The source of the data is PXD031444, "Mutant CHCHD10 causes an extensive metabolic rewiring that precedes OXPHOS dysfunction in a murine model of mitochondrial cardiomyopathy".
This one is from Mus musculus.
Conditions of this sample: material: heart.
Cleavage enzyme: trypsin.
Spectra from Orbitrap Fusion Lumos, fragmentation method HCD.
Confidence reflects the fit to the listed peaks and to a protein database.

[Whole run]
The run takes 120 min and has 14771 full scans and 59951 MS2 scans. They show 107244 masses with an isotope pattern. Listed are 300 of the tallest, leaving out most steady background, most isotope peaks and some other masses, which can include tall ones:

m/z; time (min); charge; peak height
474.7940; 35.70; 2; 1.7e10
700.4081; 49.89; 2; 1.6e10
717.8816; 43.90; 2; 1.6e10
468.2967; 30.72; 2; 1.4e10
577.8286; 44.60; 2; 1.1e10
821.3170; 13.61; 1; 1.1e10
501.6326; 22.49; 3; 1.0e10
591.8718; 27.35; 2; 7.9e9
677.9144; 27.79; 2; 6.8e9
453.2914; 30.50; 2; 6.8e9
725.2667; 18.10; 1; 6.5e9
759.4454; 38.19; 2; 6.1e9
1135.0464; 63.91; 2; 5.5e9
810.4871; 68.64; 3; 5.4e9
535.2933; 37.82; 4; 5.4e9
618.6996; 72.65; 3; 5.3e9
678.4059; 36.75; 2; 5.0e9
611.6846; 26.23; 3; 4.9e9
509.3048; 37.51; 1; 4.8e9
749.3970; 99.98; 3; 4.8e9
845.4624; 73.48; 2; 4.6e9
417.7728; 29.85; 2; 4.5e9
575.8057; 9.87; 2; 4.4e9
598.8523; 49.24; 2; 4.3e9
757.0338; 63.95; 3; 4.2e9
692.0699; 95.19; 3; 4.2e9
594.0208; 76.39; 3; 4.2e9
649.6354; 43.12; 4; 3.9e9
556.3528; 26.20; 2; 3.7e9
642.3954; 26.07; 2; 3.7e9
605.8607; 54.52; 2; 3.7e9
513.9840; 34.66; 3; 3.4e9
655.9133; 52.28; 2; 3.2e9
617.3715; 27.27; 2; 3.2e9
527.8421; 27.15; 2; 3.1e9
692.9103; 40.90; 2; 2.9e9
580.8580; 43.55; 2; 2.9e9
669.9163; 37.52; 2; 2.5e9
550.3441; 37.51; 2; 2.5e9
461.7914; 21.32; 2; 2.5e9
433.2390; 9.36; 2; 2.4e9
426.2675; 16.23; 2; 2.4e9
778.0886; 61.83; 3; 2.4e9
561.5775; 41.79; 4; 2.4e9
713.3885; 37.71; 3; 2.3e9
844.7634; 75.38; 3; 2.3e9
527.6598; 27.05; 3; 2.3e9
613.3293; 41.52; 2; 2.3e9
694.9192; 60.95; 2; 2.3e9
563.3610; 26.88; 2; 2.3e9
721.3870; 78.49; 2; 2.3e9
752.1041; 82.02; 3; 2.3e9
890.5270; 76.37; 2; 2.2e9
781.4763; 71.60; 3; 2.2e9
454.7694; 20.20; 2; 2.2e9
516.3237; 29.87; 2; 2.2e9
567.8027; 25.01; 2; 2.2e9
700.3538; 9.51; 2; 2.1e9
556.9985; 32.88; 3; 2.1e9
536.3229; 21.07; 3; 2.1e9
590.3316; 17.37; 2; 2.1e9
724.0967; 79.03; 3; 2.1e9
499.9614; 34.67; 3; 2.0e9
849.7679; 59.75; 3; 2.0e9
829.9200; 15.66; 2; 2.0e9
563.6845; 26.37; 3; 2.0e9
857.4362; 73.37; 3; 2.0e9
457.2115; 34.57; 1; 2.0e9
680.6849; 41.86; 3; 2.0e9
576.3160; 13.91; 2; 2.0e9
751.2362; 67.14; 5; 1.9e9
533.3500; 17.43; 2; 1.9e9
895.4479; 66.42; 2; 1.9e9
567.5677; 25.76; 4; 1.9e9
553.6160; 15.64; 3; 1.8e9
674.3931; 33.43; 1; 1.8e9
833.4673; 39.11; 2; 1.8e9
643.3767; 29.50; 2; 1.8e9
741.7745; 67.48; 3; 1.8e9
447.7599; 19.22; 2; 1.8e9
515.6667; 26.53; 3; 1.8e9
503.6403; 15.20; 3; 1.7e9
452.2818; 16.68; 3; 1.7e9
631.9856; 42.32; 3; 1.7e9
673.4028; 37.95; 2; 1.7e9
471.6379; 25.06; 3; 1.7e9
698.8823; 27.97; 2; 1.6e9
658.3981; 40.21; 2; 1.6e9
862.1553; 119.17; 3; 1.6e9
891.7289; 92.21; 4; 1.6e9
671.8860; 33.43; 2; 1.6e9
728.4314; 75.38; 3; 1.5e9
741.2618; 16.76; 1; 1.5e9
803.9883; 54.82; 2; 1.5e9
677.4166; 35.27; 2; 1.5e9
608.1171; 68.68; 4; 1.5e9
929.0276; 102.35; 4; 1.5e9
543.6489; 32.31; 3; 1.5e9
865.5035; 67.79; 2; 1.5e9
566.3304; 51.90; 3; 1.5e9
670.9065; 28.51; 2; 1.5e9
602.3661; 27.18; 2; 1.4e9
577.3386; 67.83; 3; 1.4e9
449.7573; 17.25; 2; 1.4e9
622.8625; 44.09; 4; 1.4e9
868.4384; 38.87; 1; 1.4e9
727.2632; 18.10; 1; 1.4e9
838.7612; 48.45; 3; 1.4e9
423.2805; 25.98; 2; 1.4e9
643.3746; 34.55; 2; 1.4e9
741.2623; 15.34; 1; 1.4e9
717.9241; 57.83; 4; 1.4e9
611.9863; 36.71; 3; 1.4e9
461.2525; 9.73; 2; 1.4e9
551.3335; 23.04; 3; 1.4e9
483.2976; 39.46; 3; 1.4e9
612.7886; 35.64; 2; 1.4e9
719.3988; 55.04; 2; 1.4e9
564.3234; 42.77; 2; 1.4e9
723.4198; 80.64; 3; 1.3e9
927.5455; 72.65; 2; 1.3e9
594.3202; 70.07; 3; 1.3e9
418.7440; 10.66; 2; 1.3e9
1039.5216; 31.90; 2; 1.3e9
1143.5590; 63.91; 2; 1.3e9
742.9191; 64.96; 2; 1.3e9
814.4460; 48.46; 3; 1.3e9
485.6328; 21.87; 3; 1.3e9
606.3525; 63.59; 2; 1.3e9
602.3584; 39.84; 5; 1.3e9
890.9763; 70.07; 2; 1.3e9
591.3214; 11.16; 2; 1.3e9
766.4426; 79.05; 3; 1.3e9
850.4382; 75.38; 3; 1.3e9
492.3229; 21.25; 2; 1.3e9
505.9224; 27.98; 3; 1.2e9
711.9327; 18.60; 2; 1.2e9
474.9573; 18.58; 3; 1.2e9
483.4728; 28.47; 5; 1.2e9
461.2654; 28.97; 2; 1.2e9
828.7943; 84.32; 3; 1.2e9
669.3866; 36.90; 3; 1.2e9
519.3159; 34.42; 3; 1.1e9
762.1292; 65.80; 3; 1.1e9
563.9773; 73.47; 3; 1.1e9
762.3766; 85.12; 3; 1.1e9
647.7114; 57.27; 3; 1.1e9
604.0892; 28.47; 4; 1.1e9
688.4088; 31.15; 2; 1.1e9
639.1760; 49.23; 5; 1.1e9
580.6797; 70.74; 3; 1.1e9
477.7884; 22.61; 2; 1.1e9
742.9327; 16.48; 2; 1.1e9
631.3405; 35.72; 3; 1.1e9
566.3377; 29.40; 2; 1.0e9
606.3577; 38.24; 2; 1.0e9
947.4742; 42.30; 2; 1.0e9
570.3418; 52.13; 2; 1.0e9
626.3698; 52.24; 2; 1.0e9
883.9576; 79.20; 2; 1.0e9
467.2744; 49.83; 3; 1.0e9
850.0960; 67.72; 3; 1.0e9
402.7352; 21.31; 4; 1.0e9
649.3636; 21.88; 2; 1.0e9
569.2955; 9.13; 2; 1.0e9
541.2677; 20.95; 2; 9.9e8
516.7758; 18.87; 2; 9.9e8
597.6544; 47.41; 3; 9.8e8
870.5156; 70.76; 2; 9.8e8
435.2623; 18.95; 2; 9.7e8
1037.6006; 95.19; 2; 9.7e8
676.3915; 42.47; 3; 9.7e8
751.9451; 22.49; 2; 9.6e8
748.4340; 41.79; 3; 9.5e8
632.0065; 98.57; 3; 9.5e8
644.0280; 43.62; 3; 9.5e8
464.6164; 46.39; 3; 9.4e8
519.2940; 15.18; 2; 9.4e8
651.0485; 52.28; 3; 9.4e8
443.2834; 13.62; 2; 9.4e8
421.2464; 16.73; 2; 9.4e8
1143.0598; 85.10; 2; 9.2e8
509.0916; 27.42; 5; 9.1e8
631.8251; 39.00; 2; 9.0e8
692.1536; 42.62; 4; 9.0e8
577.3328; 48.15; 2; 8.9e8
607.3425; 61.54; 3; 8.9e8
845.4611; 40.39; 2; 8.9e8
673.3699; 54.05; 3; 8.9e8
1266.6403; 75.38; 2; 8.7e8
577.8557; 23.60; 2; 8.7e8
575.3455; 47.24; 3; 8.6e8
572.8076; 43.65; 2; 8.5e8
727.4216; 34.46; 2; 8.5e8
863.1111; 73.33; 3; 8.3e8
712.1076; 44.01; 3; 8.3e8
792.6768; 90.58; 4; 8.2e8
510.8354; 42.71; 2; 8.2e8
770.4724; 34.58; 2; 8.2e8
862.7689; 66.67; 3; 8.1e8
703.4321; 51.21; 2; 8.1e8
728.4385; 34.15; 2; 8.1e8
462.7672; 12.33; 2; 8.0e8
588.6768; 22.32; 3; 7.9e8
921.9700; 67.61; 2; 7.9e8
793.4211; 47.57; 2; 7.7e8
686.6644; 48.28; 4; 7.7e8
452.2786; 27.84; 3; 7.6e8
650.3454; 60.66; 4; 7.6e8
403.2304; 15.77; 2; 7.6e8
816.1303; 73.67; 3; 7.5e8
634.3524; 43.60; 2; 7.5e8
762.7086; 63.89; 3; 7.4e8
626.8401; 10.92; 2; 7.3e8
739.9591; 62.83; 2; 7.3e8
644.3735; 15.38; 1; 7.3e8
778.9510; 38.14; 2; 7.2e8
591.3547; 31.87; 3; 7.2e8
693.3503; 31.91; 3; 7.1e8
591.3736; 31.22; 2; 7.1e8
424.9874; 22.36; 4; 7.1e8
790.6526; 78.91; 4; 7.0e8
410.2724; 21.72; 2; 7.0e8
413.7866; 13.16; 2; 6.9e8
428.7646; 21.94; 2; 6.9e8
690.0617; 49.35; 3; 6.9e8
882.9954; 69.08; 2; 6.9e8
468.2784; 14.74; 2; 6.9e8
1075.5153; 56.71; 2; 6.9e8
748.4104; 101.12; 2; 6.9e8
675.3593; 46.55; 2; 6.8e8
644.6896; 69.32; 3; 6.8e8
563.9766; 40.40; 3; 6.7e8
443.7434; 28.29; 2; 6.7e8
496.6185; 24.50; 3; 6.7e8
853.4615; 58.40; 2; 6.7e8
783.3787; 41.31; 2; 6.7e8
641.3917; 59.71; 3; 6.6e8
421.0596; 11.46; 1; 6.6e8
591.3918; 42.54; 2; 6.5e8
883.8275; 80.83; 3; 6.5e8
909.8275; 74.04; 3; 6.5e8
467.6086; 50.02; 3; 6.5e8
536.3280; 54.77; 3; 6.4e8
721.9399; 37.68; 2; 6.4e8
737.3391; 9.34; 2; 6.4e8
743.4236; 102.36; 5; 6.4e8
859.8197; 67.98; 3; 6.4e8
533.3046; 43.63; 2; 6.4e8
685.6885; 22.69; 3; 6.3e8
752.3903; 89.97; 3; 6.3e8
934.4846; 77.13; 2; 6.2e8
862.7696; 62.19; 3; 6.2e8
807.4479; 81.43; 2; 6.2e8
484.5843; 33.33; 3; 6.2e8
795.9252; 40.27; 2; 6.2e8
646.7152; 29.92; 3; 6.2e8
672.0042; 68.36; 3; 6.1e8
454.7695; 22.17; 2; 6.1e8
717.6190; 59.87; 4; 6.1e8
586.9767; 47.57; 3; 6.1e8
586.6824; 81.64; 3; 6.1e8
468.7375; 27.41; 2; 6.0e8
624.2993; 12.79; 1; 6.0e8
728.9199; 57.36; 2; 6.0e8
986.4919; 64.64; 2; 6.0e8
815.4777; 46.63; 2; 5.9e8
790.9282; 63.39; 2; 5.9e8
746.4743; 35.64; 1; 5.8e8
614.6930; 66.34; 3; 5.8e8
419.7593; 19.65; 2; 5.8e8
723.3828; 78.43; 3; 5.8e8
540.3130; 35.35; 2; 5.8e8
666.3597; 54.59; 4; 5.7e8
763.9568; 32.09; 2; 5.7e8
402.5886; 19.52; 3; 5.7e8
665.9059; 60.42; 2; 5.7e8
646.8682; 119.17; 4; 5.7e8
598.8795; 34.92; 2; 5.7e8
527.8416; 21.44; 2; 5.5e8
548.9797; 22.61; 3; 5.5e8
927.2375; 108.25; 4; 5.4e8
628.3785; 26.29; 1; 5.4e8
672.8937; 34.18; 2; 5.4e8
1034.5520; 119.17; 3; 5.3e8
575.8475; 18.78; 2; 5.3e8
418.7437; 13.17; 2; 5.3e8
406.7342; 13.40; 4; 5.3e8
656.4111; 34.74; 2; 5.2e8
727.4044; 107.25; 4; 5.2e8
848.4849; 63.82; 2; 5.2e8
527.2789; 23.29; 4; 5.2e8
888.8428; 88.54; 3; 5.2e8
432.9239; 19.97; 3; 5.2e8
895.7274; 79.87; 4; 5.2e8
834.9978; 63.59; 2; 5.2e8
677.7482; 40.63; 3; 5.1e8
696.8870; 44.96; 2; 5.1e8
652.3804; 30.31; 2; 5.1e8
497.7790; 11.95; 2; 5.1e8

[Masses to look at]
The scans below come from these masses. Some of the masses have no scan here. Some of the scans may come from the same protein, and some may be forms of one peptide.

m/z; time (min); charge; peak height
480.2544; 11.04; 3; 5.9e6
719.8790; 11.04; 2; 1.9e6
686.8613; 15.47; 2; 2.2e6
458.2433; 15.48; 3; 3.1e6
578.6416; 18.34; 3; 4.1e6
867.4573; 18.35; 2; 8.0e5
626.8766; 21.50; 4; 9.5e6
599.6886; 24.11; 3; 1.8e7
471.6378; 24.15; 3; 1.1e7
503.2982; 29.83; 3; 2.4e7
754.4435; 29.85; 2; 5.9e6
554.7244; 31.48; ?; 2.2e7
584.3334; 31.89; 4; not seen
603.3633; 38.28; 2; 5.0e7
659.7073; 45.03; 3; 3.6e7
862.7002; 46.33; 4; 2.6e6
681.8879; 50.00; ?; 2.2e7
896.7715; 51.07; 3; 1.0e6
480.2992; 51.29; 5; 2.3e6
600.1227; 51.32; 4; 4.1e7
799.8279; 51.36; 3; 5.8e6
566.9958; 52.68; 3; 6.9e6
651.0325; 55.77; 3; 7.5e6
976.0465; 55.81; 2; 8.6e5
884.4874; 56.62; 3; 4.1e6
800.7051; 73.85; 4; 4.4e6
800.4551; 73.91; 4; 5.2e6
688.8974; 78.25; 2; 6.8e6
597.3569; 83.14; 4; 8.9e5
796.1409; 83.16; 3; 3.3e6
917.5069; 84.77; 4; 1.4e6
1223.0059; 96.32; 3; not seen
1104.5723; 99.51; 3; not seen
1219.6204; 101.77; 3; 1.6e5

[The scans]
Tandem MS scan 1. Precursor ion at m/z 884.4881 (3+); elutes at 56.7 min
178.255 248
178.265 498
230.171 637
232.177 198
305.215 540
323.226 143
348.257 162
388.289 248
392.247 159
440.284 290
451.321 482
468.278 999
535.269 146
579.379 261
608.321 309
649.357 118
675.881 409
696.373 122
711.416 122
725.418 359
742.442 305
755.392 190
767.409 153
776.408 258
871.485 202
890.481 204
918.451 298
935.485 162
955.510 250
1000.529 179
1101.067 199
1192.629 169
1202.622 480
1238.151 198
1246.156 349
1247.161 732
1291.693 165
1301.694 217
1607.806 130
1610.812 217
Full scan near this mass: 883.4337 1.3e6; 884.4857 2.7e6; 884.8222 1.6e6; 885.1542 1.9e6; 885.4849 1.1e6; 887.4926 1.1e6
Explained peaks:
y1: 451.321
y2: 579.379
y3: 742.442
y4: 871.485
y5: 1000.529
y7: 1202.622
y8: 1301.694
b1: 392.247
b3: 608.321
b4: 755.392
b5: 918.451
b6^2: 675.881
b7^2: 725.418
b11^2: 955.510
b13^2: 1101.067
tag ion: 305.215
Proposed sequence: [TMTpro]-SSEFYK[TMTpro]VTTEEYQK[TMTpro] (secure)
From: MICOS complex subunit Mic19 (Chchd3, Q9CRB9)

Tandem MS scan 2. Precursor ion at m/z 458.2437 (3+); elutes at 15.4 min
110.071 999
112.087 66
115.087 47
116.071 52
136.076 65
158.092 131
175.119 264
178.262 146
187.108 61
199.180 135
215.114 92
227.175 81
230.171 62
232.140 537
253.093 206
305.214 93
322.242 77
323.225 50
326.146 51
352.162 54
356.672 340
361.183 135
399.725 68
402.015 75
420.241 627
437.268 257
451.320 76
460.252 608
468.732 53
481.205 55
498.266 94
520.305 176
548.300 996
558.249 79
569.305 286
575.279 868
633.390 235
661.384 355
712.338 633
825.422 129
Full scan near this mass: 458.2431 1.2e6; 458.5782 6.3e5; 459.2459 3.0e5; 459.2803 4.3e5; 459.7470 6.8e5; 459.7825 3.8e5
Explained peaks:
y1: 175.119
y2: 232.140
y3: 361.183
y4: 460.252
y5: 575.279
y6: 712.338
y6^2: 356.672
y7: 825.422
b1: 420.241
b2: 548.300
b3: 661.384
b4^2: 399.725
y1-NH3: 158.092
y2-NH3: 215.114
y5-NH3: 558.249
y8-NH3^2: 468.732
a2: 520.305
a3: 633.390
int. HD: 253.093
int. HDV: 352.162
int. HDVE: 481.205
H immonium: 110.071
R-NH3 immonium: 112.087
tag ion: 305.214
Proposed sequence: [TMTpro]-DQIHDVEGR (secure)
From: Leucine-rich repeat flightless-interacting protein 2 (Lrrfip2, A0A668KLE1)

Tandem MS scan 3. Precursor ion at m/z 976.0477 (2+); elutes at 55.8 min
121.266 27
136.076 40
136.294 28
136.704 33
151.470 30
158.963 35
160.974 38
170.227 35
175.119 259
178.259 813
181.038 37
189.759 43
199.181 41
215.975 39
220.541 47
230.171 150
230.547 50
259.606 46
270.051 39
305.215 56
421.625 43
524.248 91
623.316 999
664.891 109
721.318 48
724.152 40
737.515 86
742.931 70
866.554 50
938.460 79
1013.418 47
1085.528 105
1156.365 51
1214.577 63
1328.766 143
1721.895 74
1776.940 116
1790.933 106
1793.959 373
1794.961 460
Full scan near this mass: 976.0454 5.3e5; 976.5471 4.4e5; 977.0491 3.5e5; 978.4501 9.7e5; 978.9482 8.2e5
Explained peaks:
y1: 175.119
y4: 524.248
y5: 623.316
y8: 938.460
y9: 1085.528
y10: 1214.577
b1: 737.515
b2: 866.554
b6: 1328.766
b6^2: 664.891
b8^2: 742.931
b10: 1776.940
y6-NH3: 721.318
Y immonium: 136.076
tag ion: 305.215
Proposed sequence: [TMTpro]-K[TMTpro]EFSIDVGYER (secure)
From: Actin-related protein 3 (Actr3, Q99JY9)

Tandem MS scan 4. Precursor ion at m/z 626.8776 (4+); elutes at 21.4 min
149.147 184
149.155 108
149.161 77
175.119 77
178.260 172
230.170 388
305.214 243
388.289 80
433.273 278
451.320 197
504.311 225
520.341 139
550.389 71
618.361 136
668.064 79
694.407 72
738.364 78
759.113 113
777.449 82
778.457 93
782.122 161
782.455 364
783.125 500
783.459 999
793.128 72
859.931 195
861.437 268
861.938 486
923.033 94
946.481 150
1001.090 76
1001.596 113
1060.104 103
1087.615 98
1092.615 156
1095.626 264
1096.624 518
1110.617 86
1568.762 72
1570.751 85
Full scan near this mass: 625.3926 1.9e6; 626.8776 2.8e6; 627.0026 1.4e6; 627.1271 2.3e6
Explained peaks:
y1: 451.320
y3: 694.407
y5^3: 520.341
y9^2: 1001.090
b1: 433.273
b2: 504.311
b6: 946.481
tag ion: 305.214
y9^2+i: 1001.596
Proposed sequence: [TMTpro]-QAPETDK[TMTpro]K[TMTpro]NEK[TMTpro] (probable)
From: Protein LYRIC (Mtdh, Q80WJ7)

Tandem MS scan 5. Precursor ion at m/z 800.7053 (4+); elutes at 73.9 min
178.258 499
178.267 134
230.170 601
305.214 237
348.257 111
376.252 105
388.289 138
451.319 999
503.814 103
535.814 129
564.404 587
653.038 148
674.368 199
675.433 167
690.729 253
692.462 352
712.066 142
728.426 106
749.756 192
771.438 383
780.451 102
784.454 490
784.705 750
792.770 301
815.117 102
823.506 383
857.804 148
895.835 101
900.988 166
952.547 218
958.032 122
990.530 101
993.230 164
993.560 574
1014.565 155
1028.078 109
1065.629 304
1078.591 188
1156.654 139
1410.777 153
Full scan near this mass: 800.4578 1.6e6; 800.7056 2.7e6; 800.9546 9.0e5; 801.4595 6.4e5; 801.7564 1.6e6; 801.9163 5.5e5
Explained peaks:
y1: 451.319
y2: 564.404
y3: 692.462
y4: 823.506
y5: 952.547
y6: 1065.629
b1: 376.252
b4^2: 535.814
b9^3: 674.368
b10^3: 712.066
b11^3: 749.756
b12^3: 792.770
y3-NH3: 675.433
a1: 348.257
p-CH4SO^4: 784.454
tag ion: 305.214
p-CH4SO^4+i: 784.705
Proposed sequence: [TMTpro]-AM[Oxidation]K[TMTpro]DEEK[TMTpro]MEILEMQLK[TMTpro] with an M+1 precursor (probable); [TMTpro]-AMK[TMTpro]DEEK[TMTpro]M[Oxidation]EILEMQLK[TMTpro] with an M+1 precursor (outside chance)
Positional isomers that this scan does not fully resolve.
From: Tropomyosin alpha-4 chain (Tpm4, Q6IRU2)

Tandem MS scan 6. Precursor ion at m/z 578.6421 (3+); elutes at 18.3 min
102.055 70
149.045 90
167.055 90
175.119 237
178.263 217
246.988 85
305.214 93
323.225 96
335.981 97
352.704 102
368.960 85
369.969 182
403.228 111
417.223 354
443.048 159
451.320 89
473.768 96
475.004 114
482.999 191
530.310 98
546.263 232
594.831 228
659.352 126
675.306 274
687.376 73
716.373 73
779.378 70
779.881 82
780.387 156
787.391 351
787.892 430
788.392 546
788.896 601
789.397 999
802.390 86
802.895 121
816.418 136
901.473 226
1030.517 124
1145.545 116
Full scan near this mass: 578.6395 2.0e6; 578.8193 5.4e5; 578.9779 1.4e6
Explained peaks:
y1: 175.119
y3: 417.223
y4: 546.263
y5: 675.306
y6: 788.392
y7: 901.473
y8: 1030.517
y9: 1145.545
b3^2: 352.704
b5^2: 473.768
b6^2: 530.310
b7^2: 594.831
b8^2: 659.352
b9^2: 716.373
b3-NH3: 687.376
b4-NH3: 816.418
E immonium: 102.055
tag ion: 305.214
Proposed sequence: [TMTpro]-QRDELIEENQR (secure)
From: Leucine-rich repeat flightless-interacting protein 2 (Lrrfip2, A0A668KLE1)

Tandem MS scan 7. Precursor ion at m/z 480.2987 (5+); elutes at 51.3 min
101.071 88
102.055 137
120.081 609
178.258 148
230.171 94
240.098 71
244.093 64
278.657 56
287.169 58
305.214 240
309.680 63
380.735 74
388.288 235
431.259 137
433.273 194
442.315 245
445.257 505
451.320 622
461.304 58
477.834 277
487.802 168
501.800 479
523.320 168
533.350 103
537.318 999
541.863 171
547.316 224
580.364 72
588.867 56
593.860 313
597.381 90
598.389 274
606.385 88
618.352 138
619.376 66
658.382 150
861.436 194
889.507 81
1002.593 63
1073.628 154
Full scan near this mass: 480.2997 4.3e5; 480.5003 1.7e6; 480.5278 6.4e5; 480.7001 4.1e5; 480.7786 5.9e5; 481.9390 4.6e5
Explained peaks:
y1: 451.320
y2^2: 442.315
y3^2: 477.834
y4^2: 541.863
y5^2: 606.385
b4^2: 380.735
b5: 889.507
b5^2: 445.257
b6: 1002.593
b6^2: 501.800
b7: 1073.628
b7^2: 537.318
b8^2: 593.860
b9^2: 658.382
y4-NH3^2: 533.350
y5-H2O^2: 597.381
Q immonium: 101.071
E immonium: 102.055
tag ion: 305.214
Proposed sequence: [TMTpro]-RVAEELALEQAK[TMTpro]K[TMTpro] (secure)
From: MICOS complex subunit Mic19 (Chchd3, Q9CRB9)

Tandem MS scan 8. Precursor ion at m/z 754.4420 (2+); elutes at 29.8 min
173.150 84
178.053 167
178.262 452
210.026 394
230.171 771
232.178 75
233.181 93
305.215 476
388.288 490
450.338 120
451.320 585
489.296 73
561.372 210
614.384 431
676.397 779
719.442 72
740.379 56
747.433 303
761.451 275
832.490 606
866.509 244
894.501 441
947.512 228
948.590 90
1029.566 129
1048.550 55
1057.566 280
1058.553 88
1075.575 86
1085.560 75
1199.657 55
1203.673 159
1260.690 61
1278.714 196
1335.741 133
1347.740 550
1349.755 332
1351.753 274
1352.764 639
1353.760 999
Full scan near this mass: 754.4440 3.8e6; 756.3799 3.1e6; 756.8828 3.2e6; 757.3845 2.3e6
Explained peaks:
y1: 451.320
y2: 614.384
y3: 761.451
y4: 832.490
y5: 947.512
y6: 1075.575
b2: 561.372
b3: 676.397
b4: 747.433
b5: 894.501
b6: 1057.566
y6-NH3: 1058.553
a4: 719.442
a5: 866.509
a6: 1029.566
tag ion: 305.215
Proposed sequence: K[TMTpro]QDAFYK[TMTpro] (favoured); [TMTpro]-KQDAFYK[TMTpro] (outside chance)
Positional isomers that this scan does not fully resolve.
From: MICOS complex subunit Mic19 (Chchd3, Q9CRB9)

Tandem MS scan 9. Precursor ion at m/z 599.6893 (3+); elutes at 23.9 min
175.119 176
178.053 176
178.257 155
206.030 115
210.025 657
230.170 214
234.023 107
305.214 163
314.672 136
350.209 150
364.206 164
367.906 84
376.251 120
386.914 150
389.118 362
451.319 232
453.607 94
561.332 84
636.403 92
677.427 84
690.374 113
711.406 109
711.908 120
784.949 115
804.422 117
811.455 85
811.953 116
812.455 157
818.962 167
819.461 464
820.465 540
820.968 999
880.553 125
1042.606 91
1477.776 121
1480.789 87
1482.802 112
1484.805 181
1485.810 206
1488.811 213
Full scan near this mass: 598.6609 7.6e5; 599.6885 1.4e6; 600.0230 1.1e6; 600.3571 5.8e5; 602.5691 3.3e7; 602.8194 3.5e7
Explained peaks:
y1: 175.119
y5: 880.553
y10^2: 711.406
b1: 376.251
b3: 561.332
b4: 690.374
b5: 804.422
y3-NH3: 677.427
tag ion: 305.214
y10^2+i: 711.908
Proposed sequence: [TMTpro]-AGQENISVSK[TMTpro]R (probable)
From: Sodium/potassium-transporting ATPase subunit alpha-2 (Atp1a2, Q6PIE5)

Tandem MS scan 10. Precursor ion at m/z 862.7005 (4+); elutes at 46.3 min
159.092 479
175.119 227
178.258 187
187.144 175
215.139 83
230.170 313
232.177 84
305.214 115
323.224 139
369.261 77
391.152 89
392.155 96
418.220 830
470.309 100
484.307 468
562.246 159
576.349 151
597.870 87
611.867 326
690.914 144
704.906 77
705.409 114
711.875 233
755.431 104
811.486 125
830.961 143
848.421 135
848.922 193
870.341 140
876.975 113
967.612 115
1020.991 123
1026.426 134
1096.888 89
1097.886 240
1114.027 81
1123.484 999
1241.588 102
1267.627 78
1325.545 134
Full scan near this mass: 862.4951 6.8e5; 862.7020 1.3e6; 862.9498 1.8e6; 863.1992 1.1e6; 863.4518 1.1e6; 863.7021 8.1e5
Explained peaks:
y1: 175.119
y3: 418.220
y10^2: 711.875
y13^2: 848.421
b1^2: 369.261
b3: 967.612
b3^2: 484.307
b5^2: 576.349
b6^2: 611.867
b7^2: 704.906
b8^2: 755.431
b10^2: 876.975
W immonium: 159.092
tag ion: 305.214
b7^2+i: 705.409
y13^2+i: 848.922
Proposed sequence: [TMTpro]-K[TMTpro]TEPSAWTQDTGDTNANGK[TMTpro]DWGR (probable)
From: Protein LYRIC (Mtdh, Q80WJ7)

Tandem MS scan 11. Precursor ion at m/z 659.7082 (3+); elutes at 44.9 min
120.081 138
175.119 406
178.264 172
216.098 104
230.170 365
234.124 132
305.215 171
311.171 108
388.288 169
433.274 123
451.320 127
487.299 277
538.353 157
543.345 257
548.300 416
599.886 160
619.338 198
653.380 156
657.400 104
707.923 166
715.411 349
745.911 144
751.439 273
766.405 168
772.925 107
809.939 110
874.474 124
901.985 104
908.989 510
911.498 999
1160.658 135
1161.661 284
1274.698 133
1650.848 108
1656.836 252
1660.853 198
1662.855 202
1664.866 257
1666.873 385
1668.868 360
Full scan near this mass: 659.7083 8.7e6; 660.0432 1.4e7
Explained peaks:
y1: 175.119
y4: 487.299
y9^2: 715.411
y10^2: 772.925
b1: 433.274
b2: 548.300
b3: 619.338
b4: 766.405
b7^2: 745.911
b8^2: 809.939
F immonium: 120.081
tag ion: 305.215
Proposed sequence: [TMTpro]-QDAFYK[TMTpro]EQLAR (secure)
From: MICOS complex subunit Mic19 (Chchd3, Q9CRB9)

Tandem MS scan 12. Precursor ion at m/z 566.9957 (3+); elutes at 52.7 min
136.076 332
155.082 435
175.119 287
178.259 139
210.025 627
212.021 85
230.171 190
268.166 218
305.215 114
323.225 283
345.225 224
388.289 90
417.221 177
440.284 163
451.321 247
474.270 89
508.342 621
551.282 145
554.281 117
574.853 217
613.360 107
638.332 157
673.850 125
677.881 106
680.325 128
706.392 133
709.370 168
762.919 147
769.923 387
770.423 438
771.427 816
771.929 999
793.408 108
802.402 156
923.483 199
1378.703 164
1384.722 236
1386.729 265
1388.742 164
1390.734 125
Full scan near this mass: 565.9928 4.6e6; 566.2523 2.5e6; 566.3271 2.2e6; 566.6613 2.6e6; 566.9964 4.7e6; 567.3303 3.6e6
Explained peaks:
y1: 175.119
y3: 345.225
y4: 474.270
y7^2: 574.853
b2: 551.282
b3: 680.325
b4: 793.408
b5^2: 613.360
b6^2: 677.881
b7^2: 706.392
tag ion: 305.215
Proposed sequence: [TMTpro]-MDELK[TMTpro]EGLR (secure)
From: Leucine-rich repeat flightless-interacting protein 2 (Lrrfip2, A0A668KLE1)

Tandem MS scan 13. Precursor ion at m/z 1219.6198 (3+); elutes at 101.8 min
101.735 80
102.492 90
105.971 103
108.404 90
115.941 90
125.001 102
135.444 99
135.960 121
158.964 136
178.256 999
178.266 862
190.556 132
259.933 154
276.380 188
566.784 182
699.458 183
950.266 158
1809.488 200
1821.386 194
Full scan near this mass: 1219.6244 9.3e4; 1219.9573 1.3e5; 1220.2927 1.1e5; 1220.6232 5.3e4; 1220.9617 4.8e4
Explained peaks: none
Proposed sequence: no reliable match

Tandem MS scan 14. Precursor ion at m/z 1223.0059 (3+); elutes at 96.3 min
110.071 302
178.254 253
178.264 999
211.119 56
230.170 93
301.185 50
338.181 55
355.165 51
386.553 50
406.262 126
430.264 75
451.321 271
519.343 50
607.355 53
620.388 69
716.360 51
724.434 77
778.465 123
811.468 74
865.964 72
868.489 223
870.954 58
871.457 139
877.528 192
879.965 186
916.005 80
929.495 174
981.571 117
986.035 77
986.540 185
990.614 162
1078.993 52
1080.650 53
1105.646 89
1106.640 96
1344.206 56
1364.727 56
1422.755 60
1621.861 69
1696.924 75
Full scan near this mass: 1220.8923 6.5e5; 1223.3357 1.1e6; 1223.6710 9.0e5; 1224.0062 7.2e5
Explained peaks:
y1: 451.321
y3: 724.434
y4: 811.468
y5: 868.489
y6: 981.571
y7: 1080.650
y13: 1696.924
b1: 406.262
b2: 519.343
b3: 620.388
b5: 778.465
b6: 877.528
b7: 990.614
b8: 1105.646
b11: 1364.727
b14: 1621.861
b15^2: 879.965
b16^2: 929.495
b17^2: 986.035
b15-H2O^2: 870.954
int. VTH: 338.181
H immonium: 110.071
b8+i: 1106.640
Proposed sequence: [TMTpro]-TLTGTVIDSGDGVTHVIPVAEGYVIGSC[Carbamidomethyl]IK[TMTpro] (secure)
From: Actin-related protein 3 (Actr3, Q99JY9)

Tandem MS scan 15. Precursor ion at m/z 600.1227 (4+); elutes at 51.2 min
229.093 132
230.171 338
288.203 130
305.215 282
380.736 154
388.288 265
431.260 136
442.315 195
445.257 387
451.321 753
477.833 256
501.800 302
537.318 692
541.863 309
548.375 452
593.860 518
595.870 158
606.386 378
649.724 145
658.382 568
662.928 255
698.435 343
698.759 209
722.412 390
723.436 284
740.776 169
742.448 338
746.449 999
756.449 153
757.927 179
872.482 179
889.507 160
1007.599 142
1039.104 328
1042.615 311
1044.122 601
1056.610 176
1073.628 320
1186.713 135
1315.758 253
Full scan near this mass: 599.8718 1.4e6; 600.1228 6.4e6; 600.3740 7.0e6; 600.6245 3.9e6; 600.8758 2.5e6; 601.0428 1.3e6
Same neutral mass as scan 7, in a different charge state and at about the same time. The peaks in common include that scan's b7^2, b8^2, b9^2, y1, y2^2, y3^2, y4^2 and y5^2.
Explained peaks:
y1: 451.321
y2^2: 442.315
y3^2: 477.833
y4^2: 541.863
y5^2: 606.386
y6^2: 662.928
b4^2: 380.736
b5: 889.507
b5^2: 445.257
b6^2: 501.800
b7: 1073.628
b7^2: 537.318
b8: 1186.713
b8^2: 593.860
b9: 1315.758
b9^2: 658.382
b10^2: 722.412
b11^2: 757.927
b12^3: 649.724
b4-H2O: 742.448
b5-NH3: 872.482
b7-NH3: 1056.610
p-NH3^4: 595.870
tag ion: 305.215
Proposed sequence: [TMTpro]-RVAEELALEQAK[TMTpro]K[TMTpro] (secure)
From: MICOS complex subunit Mic19 (Chchd3, Q9CRB9)

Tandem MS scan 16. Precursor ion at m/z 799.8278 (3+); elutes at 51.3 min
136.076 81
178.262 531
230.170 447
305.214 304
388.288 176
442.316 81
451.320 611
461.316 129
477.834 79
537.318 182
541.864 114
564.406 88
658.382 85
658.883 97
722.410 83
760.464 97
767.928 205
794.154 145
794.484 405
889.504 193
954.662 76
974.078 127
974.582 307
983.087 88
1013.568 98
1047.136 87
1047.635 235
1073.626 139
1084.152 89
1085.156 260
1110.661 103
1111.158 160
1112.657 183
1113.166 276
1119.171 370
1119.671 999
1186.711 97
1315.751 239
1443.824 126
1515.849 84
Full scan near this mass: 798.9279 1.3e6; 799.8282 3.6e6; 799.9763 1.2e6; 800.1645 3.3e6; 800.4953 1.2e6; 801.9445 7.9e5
Same neutral mass as scan 15, at another charge and at about the same time. Recurring here: that scan's b8, b9, b9^2, b10^2, y1, y2^2, y3^2 and y4^2.
Explained peaks:
y1: 451.320
y2^2: 442.316
y3: 954.662
y3^2: 477.834
y4^2: 541.864
b1: 461.316
b4: 760.464
b5: 889.504
b7: 1073.626
b7^2: 537.318
b8: 1186.711
b9: 1315.751
b9^2: 658.382
b10: 1443.824
b10^2: 722.410
b12^2: 974.078
p-NH3^3: 794.154
tag ion: 305.214
b9^2+i: 658.883
p-NH3^3+i: 794.484
Proposed sequence: [TMTpro]-RVAEELALEQAK[TMTpro]K[TMTpro] (secure)
From: MICOS complex subunit Mic19 (Chchd3, Q9CRB9)

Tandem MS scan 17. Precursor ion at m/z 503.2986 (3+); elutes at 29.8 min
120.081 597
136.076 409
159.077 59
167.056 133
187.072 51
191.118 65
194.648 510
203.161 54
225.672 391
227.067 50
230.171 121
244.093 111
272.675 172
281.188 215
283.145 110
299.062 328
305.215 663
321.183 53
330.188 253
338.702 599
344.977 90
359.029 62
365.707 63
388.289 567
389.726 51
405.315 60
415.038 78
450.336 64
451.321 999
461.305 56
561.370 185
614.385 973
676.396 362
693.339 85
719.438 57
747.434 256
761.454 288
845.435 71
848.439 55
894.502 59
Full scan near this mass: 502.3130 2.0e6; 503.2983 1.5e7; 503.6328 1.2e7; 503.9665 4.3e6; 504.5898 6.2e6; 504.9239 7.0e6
Explained peaks:
y1: 451.321
y2: 614.385
y3: 761.454
b2: 561.370
b2^2: 281.188
b3: 676.396
b3^2: 338.702
b4: 747.434
b5: 894.502
b2-NH3^2: 272.675
b3-NH3^2: 330.188
b4-NH3^2: 365.707
a1: 405.315
a4: 719.438
int. DA-CO: 159.077
int. DA: 187.072
int. QD: 244.093
F immonium: 120.081
Y immonium: 136.076
tag ion: 305.215
Proposed sequence: K[TMTpro]QDAFYK[TMTpro] (uncertain); [TMTpro]-KQDAFYK[TMTpro] (outside chance)
Positional isomers that this scan does not fully resolve.
From: MICOS complex subunit Mic19 (Chchd3, Q9CRB9), if the peptide is right

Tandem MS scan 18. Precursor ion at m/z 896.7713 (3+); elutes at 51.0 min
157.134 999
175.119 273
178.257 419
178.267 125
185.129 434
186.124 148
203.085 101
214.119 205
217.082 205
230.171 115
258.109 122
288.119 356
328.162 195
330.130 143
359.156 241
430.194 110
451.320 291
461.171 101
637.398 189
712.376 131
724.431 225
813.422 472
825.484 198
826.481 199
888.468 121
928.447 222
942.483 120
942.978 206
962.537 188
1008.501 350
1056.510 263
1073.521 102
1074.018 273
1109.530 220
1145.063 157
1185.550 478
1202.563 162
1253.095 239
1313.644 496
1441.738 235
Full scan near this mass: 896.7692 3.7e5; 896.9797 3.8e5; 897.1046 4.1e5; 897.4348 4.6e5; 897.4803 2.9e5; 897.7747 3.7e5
Explained peaks: none
Proposed sequence: unassigned

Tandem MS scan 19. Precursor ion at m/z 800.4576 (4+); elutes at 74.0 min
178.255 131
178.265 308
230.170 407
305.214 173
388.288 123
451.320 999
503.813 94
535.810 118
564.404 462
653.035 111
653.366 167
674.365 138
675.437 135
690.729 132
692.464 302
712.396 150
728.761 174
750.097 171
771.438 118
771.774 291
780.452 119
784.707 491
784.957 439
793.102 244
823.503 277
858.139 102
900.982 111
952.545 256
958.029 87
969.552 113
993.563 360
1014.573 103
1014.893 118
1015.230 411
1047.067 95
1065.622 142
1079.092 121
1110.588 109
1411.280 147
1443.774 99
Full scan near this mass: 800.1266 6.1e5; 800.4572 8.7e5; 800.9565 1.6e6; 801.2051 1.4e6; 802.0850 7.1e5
Explained peaks:
y1: 451.320
y2: 564.404
y3: 692.464
y4: 823.503
y5: 952.545
y6: 1065.622
b4^2: 535.810
b9^3: 674.365
y3-NH3: 675.437
tag ion: 305.214
Proposed sequence: [TMTpro]-AM[Oxidation]K[TMTpro]DEEK[TMTpro]MEILEMQLK[TMTpro] (probable); [TMTpro]-AMK[TMTpro]DEEK[TMTpro]M[Oxidation]EILEMQLK[TMTpro] (outside chance)
Positional isomers that this scan does not fully resolve.
From: Tropomyosin alpha-4 chain (Tpm4, Q6IRU2)

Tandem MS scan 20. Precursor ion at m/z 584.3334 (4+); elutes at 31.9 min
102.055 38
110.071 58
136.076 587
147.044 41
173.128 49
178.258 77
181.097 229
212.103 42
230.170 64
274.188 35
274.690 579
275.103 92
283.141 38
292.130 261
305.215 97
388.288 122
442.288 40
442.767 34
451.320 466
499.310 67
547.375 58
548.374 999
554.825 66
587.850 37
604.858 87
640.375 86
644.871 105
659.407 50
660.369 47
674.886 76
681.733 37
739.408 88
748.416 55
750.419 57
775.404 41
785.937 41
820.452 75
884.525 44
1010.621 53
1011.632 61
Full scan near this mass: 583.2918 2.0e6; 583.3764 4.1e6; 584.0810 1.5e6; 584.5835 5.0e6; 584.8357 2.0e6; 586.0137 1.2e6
Explained peaks: none
Proposed sequence: not identified

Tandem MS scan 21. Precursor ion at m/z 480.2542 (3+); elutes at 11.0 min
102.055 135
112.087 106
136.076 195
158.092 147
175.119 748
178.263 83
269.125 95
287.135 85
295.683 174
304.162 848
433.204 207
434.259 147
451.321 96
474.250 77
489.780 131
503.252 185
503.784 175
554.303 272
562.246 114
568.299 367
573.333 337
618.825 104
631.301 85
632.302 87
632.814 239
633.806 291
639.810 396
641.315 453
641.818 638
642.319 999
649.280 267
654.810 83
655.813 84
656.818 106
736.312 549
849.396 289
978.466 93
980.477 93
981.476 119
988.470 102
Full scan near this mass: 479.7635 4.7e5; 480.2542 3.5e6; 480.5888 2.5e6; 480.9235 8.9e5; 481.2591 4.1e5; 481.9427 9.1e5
Explained peaks:
y1: 175.119
y2: 304.162
y3: 433.204
y4: 562.246
y5: 649.280
y6: 736.312
y7: 849.396
y8^2: 503.252
b1: 434.259
b2^2: 295.683
b6^2: 503.784
b7^2: 568.299
y1-NH3: 158.092
y2-NH3: 287.135
y8-NH3: 988.470
b2-NH3: 573.333
p-H2O^3: 474.250
E immonium: 102.055
R-NH3 immonium: 112.087
Proposed sequence: [TMTpro]-ERISSEEER (secure)
From: MICOS complex subunit Mic19 (Chchd3, Q9CRB9)

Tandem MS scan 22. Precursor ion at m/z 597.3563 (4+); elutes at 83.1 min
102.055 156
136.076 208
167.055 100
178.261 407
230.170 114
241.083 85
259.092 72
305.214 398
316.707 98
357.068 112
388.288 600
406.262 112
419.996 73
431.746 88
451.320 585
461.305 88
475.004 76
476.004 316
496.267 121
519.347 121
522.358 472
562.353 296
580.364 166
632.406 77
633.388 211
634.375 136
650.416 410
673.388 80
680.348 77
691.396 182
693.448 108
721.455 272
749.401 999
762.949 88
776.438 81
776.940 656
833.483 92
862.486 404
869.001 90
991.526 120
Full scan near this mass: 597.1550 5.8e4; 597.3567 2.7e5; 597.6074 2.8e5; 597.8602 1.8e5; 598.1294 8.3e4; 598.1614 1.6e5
Explained peaks:
y1: 451.320
y2: 522.358
y3: 650.416
y4: 721.455
b1: 406.262
b2: 519.347
b3: 634.375
b4: 749.401
b5: 862.486
b6: 991.526
b8^2: 776.940
b9^2: 833.483
b10^2: 869.001
y3-H2O: 632.406
y3-NH3: 633.388
int. EE-H2O: 241.083
int. EE: 259.092
int. EK[TMTpro]: 562.353
int. EEK[TMTpro]-H2O: 673.388
int. EEK[TMTpro]: 691.396
E immonium: 102.055
tag ion: 305.214
Proposed sequence: [TMTpro]-TIDDLEEK[TMTpro]LAQAK[TMTpro] (secure)
From: Tropomyosin alpha-4 chain (Tpm4, Q6IRU2)

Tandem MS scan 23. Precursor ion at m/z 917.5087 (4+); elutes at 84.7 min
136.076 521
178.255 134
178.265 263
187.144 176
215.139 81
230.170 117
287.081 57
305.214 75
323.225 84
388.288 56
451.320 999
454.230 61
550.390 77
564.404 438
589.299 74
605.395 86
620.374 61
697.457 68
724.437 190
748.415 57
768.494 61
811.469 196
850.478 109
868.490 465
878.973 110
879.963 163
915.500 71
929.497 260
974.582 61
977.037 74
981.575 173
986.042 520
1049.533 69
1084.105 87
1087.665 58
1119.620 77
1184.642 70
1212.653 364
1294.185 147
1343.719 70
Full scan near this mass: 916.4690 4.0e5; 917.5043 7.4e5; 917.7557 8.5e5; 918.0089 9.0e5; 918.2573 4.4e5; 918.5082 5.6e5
Same neutral mass as scan 14, at another charge, but 12 min earlier. Shared peaks include that scan's b15^2, b16^2, b17^2, y1, y3, y4, y5 and y6.
Explained peaks:
y1: 451.320
y2: 564.404
y3: 724.437
y4: 811.469
y5: 868.490
y6: 981.575
b15^2: 879.963
b16^2: 929.497
b17^2: 986.042
b19^2: 1084.105
b20^2: 1119.620
b22^2: 1212.653
b23^2: 1294.185
b24^2: 1343.719
y5-H2O: 850.478
b17-H2O^2: 977.037
int. LT-CO: 187.144
int. LT: 215.139
int. PVAEG: 454.230
Y immonium: 136.076
tag ion: 305.214
Proposed sequence: [TMTpro]-TLTGTVIDSGDGVTHVIPVAEGYVIGSC[Carbamidomethyl]IK[TMTpro] (probable)
From: Actin-related protein 3 (Actr3, Q99JY9)

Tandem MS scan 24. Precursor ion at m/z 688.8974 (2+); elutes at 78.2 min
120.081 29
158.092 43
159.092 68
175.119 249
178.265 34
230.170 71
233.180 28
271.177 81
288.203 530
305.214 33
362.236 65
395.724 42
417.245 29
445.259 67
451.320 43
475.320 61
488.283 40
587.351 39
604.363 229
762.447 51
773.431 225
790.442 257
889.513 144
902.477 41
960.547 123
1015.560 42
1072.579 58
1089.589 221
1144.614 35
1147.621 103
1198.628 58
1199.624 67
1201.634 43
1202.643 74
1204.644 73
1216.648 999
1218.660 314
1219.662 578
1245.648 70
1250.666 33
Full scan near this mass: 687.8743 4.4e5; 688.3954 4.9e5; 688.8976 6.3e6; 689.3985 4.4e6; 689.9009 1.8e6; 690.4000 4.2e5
Explained peaks:
y1: 175.119
y2: 288.203
y3: 417.245
y4: 488.283
y5: 587.351
y6: 773.431
y7: 902.477
y8: 1015.560
b1: 362.236
b2: 475.320
b3: 604.363
b4: 790.442
b5: 889.513
b6: 960.547
b7: 1089.589
y1-NH3: 158.092
y2-NH3: 271.177
a4: 762.447
W immonium: 159.092
tag ion: 305.214
Proposed sequence: [TMTpro]-GLEWVAEIR (secure)
From: Ig heavy chain V-III region A4 (P01796)

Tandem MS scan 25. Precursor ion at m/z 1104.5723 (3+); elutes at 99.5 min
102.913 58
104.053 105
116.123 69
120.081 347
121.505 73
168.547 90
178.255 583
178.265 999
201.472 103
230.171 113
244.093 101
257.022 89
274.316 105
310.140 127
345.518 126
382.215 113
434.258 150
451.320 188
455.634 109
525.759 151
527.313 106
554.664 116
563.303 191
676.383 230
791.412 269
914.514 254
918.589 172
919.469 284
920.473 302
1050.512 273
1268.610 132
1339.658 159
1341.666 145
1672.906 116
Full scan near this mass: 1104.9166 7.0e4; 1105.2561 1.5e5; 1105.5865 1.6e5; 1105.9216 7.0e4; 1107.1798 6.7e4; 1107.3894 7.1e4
Explained peaks: none
Proposed sequence: unassigned

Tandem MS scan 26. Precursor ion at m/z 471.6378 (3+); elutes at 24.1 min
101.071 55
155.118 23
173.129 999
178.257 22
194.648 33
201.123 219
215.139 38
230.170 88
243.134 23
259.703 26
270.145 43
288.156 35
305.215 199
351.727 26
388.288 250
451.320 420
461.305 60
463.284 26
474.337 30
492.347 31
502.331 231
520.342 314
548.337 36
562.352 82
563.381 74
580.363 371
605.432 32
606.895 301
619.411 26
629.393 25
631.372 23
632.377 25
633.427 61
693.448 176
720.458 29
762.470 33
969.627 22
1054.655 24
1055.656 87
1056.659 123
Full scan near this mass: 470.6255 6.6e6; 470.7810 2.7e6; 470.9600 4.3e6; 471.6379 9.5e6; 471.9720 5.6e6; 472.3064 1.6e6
Explained peaks:
y1: 451.320
y2: 580.363
y3: 693.448
y4^2: 563.381
y5^2: 606.895
b2: 201.123
b3: 288.156
b4: 720.458
y2-H2O: 562.352
b3-H2O: 270.145
b4-H2O^2: 351.727
a2: 173.129
int. LE-CO: 215.139
int. LE: 243.134
int. SK[TMTpro]-CO: 492.347
int. SK[TMTpro]-H2O: 502.331
int. SK[TMTpro]: 520.342
int. VSK[TMTpro]: 619.411
int. SK[TMTpro]L: 633.427
int. SK[TMTpro]LE: 762.470
tag ion: 305.215
Proposed sequence: TVSK[TMTpro]LEK[TMTpro] (secure)
From: Tropomyosin alpha-4 chain (Tpm4, Q6IRU2)

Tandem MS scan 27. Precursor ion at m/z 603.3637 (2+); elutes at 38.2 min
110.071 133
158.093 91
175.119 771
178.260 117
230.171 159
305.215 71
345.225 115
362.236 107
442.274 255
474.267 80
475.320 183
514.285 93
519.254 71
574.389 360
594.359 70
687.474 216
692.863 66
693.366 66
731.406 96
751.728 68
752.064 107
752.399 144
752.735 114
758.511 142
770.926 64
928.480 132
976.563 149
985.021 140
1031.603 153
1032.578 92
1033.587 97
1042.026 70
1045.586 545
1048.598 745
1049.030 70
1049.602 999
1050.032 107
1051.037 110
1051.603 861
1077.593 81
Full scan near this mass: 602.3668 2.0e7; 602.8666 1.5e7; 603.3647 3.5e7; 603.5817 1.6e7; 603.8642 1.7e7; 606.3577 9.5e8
Explained peaks:
y1: 175.119
y5: 519.254
y7: 731.406
b1: 362.236
b2: 475.320
b3: 574.389
b4: 687.474
b5: 758.511
b8: 1031.603
y1-NH3: 158.093
p-H2O^2: 594.359
tag ion: 305.215
Proposed sequence: [TMTpro]-GIVIATGDR (secure)
From: Sodium/potassium-transporting ATPase subunit alpha-2 (Atp1a2, Q6PIE5)

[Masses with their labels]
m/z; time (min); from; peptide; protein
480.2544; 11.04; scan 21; [TMTpro]-ERISSEEER; Chchd3
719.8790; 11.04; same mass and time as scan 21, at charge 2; [TMTpro]-ERISSEEER; Chchd3
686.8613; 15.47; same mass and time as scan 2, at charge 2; [TMTpro]-DQIHDVEGR; Lrrfip2
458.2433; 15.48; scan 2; [TMTpro]-DQIHDVEGR; Lrrfip2
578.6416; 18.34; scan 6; [TMTpro]-QRDELIEENQR; Lrrfip2
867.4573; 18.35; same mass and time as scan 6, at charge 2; [TMTpro]-QRDELIEENQR; Lrrfip2
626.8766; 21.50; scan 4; [TMTpro]-QAPETDK[TMTpro]K[TMTpro]NEK[TMTpro]; Mtdh
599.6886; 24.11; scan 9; [TMTpro]-AGQENISVSK[TMTpro]R; Atp1a2
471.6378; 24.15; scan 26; TVSK[TMTpro]LEK[TMTpro]; Tpm4
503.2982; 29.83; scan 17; K[TMTpro]QDAFYK[TMTpro] (uncertain); Chchd3, if the peptide is right
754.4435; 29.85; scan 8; K[TMTpro]QDAFYK[TMTpro] (site uncertain); Chchd3
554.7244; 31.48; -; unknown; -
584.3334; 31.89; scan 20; unknown; -
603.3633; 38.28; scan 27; [TMTpro]-GIVIATGDR; Atp1a2
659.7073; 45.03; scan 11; [TMTpro]-QDAFYK[TMTpro]EQLAR; Chchd3
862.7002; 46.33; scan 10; [TMTpro]-K[TMTpro]TEPSAWTQDTGDTNANGK[TMTpro]DWGR; Mtdh
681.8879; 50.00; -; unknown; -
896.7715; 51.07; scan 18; unknown; -
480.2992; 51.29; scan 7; [TMTpro]-RVAEELALEQAK[TMTpro]K[TMTpro]; Chchd3
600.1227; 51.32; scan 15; [TMTpro]-RVAEELALEQAK[TMTpro]K[TMTpro]; Chchd3
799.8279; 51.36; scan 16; [TMTpro]-RVAEELALEQAK[TMTpro]K[TMTpro]; Chchd3
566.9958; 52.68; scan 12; [TMTpro]-MDELK[TMTpro]EGLR; Lrrfip2
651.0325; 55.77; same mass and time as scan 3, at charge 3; [TMTpro]-K[TMTpro]EFSIDVGYER; Actr3
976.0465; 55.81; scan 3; [TMTpro]-K[TMTpro]EFSIDVGYER; Actr3
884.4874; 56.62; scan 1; [TMTpro]-SSEFYK[TMTpro]VTTEEYQK[TMTpro]; Chchd3
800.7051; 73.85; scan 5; [TMTpro]-AM[Oxidation]K[TMTpro]DEEK[TMTpro]MEILEMQLK[TMTpro] with an M+1 precursor (site uncertain); Tpm4
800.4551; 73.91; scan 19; [TMTpro]-AM[Oxidation]K[TMTpro]DEEK[TMTpro]MEILEMQLK[TMTpro] (site uncertain); Tpm4
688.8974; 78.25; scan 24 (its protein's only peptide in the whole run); [TMTpro]-GLEWVAEIR; Ig heavy chain V-III region A4 (P01796) (rests on one peptide)
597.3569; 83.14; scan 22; [TMTpro]-TIDDLEEK[TMTpro]LAQAK[TMTpro]; Tpm4
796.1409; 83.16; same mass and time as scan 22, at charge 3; [TMTpro]-TIDDLEEK[TMTpro]LAQAK[TMTpro]; Tpm4
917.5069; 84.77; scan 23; [TMTpro]-TLTGTVIDSGDGVTHVIPVAEGYVIGSC[Carbamidomethyl]IK[TMTpro]; Actr3
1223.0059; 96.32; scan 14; [TMTpro]-TLTGTVIDSGDGVTHVIPVAEGYVIGSC[Carbamidomethyl]IK[TMTpro]; Actr3
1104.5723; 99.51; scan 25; unknown; -
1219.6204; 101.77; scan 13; unknown; -

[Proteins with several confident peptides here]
- Scans 1, 7, 8, 11, 15, 16 and 21: 5 peptides of MICOS complex subunit Mic19 (Chchd3, Q9CRB9). These scans cover residues 65-77, 109-117, 136-147 and 152-165 of its 227 residues. Scan 17 may belong here too.
- Scans 2, 6 and 12: 3 peptides of Leucine-rich repeat flightless-interacting protein 2 (Lrrfip2, A0A668KLE1). These scans cover residues 353-361 and 443-462 of its 722 residues.
- Scans 3, 14 and 23: 2 peptides of Actin-related protein 3 (Actr3, Q99JY9). These scans cover residues 162-191 and 265-275 of its 418 residues.
- Scans 4 and 10: 2 peptides of Protein LYRIC (Mtdh, Q80WJ7). These scans cover residues 150-160 and 313-335 of its 579 residues.
- Scans 5, 19, 22 and 26: 3 peptides of Tropomyosin alpha-4 chain (Tpm4, Q6IRU2). These scans cover residues 98-113 and 209-228 of its 248 residues.
- Scans 9 and 27: 2 peptides of Sodium/potassium-transporting ATPase subunit alpha-2 (Atp1a2, Q6PIE5). These scans cover residues 254-262 and 433-443 of its 1020 residues.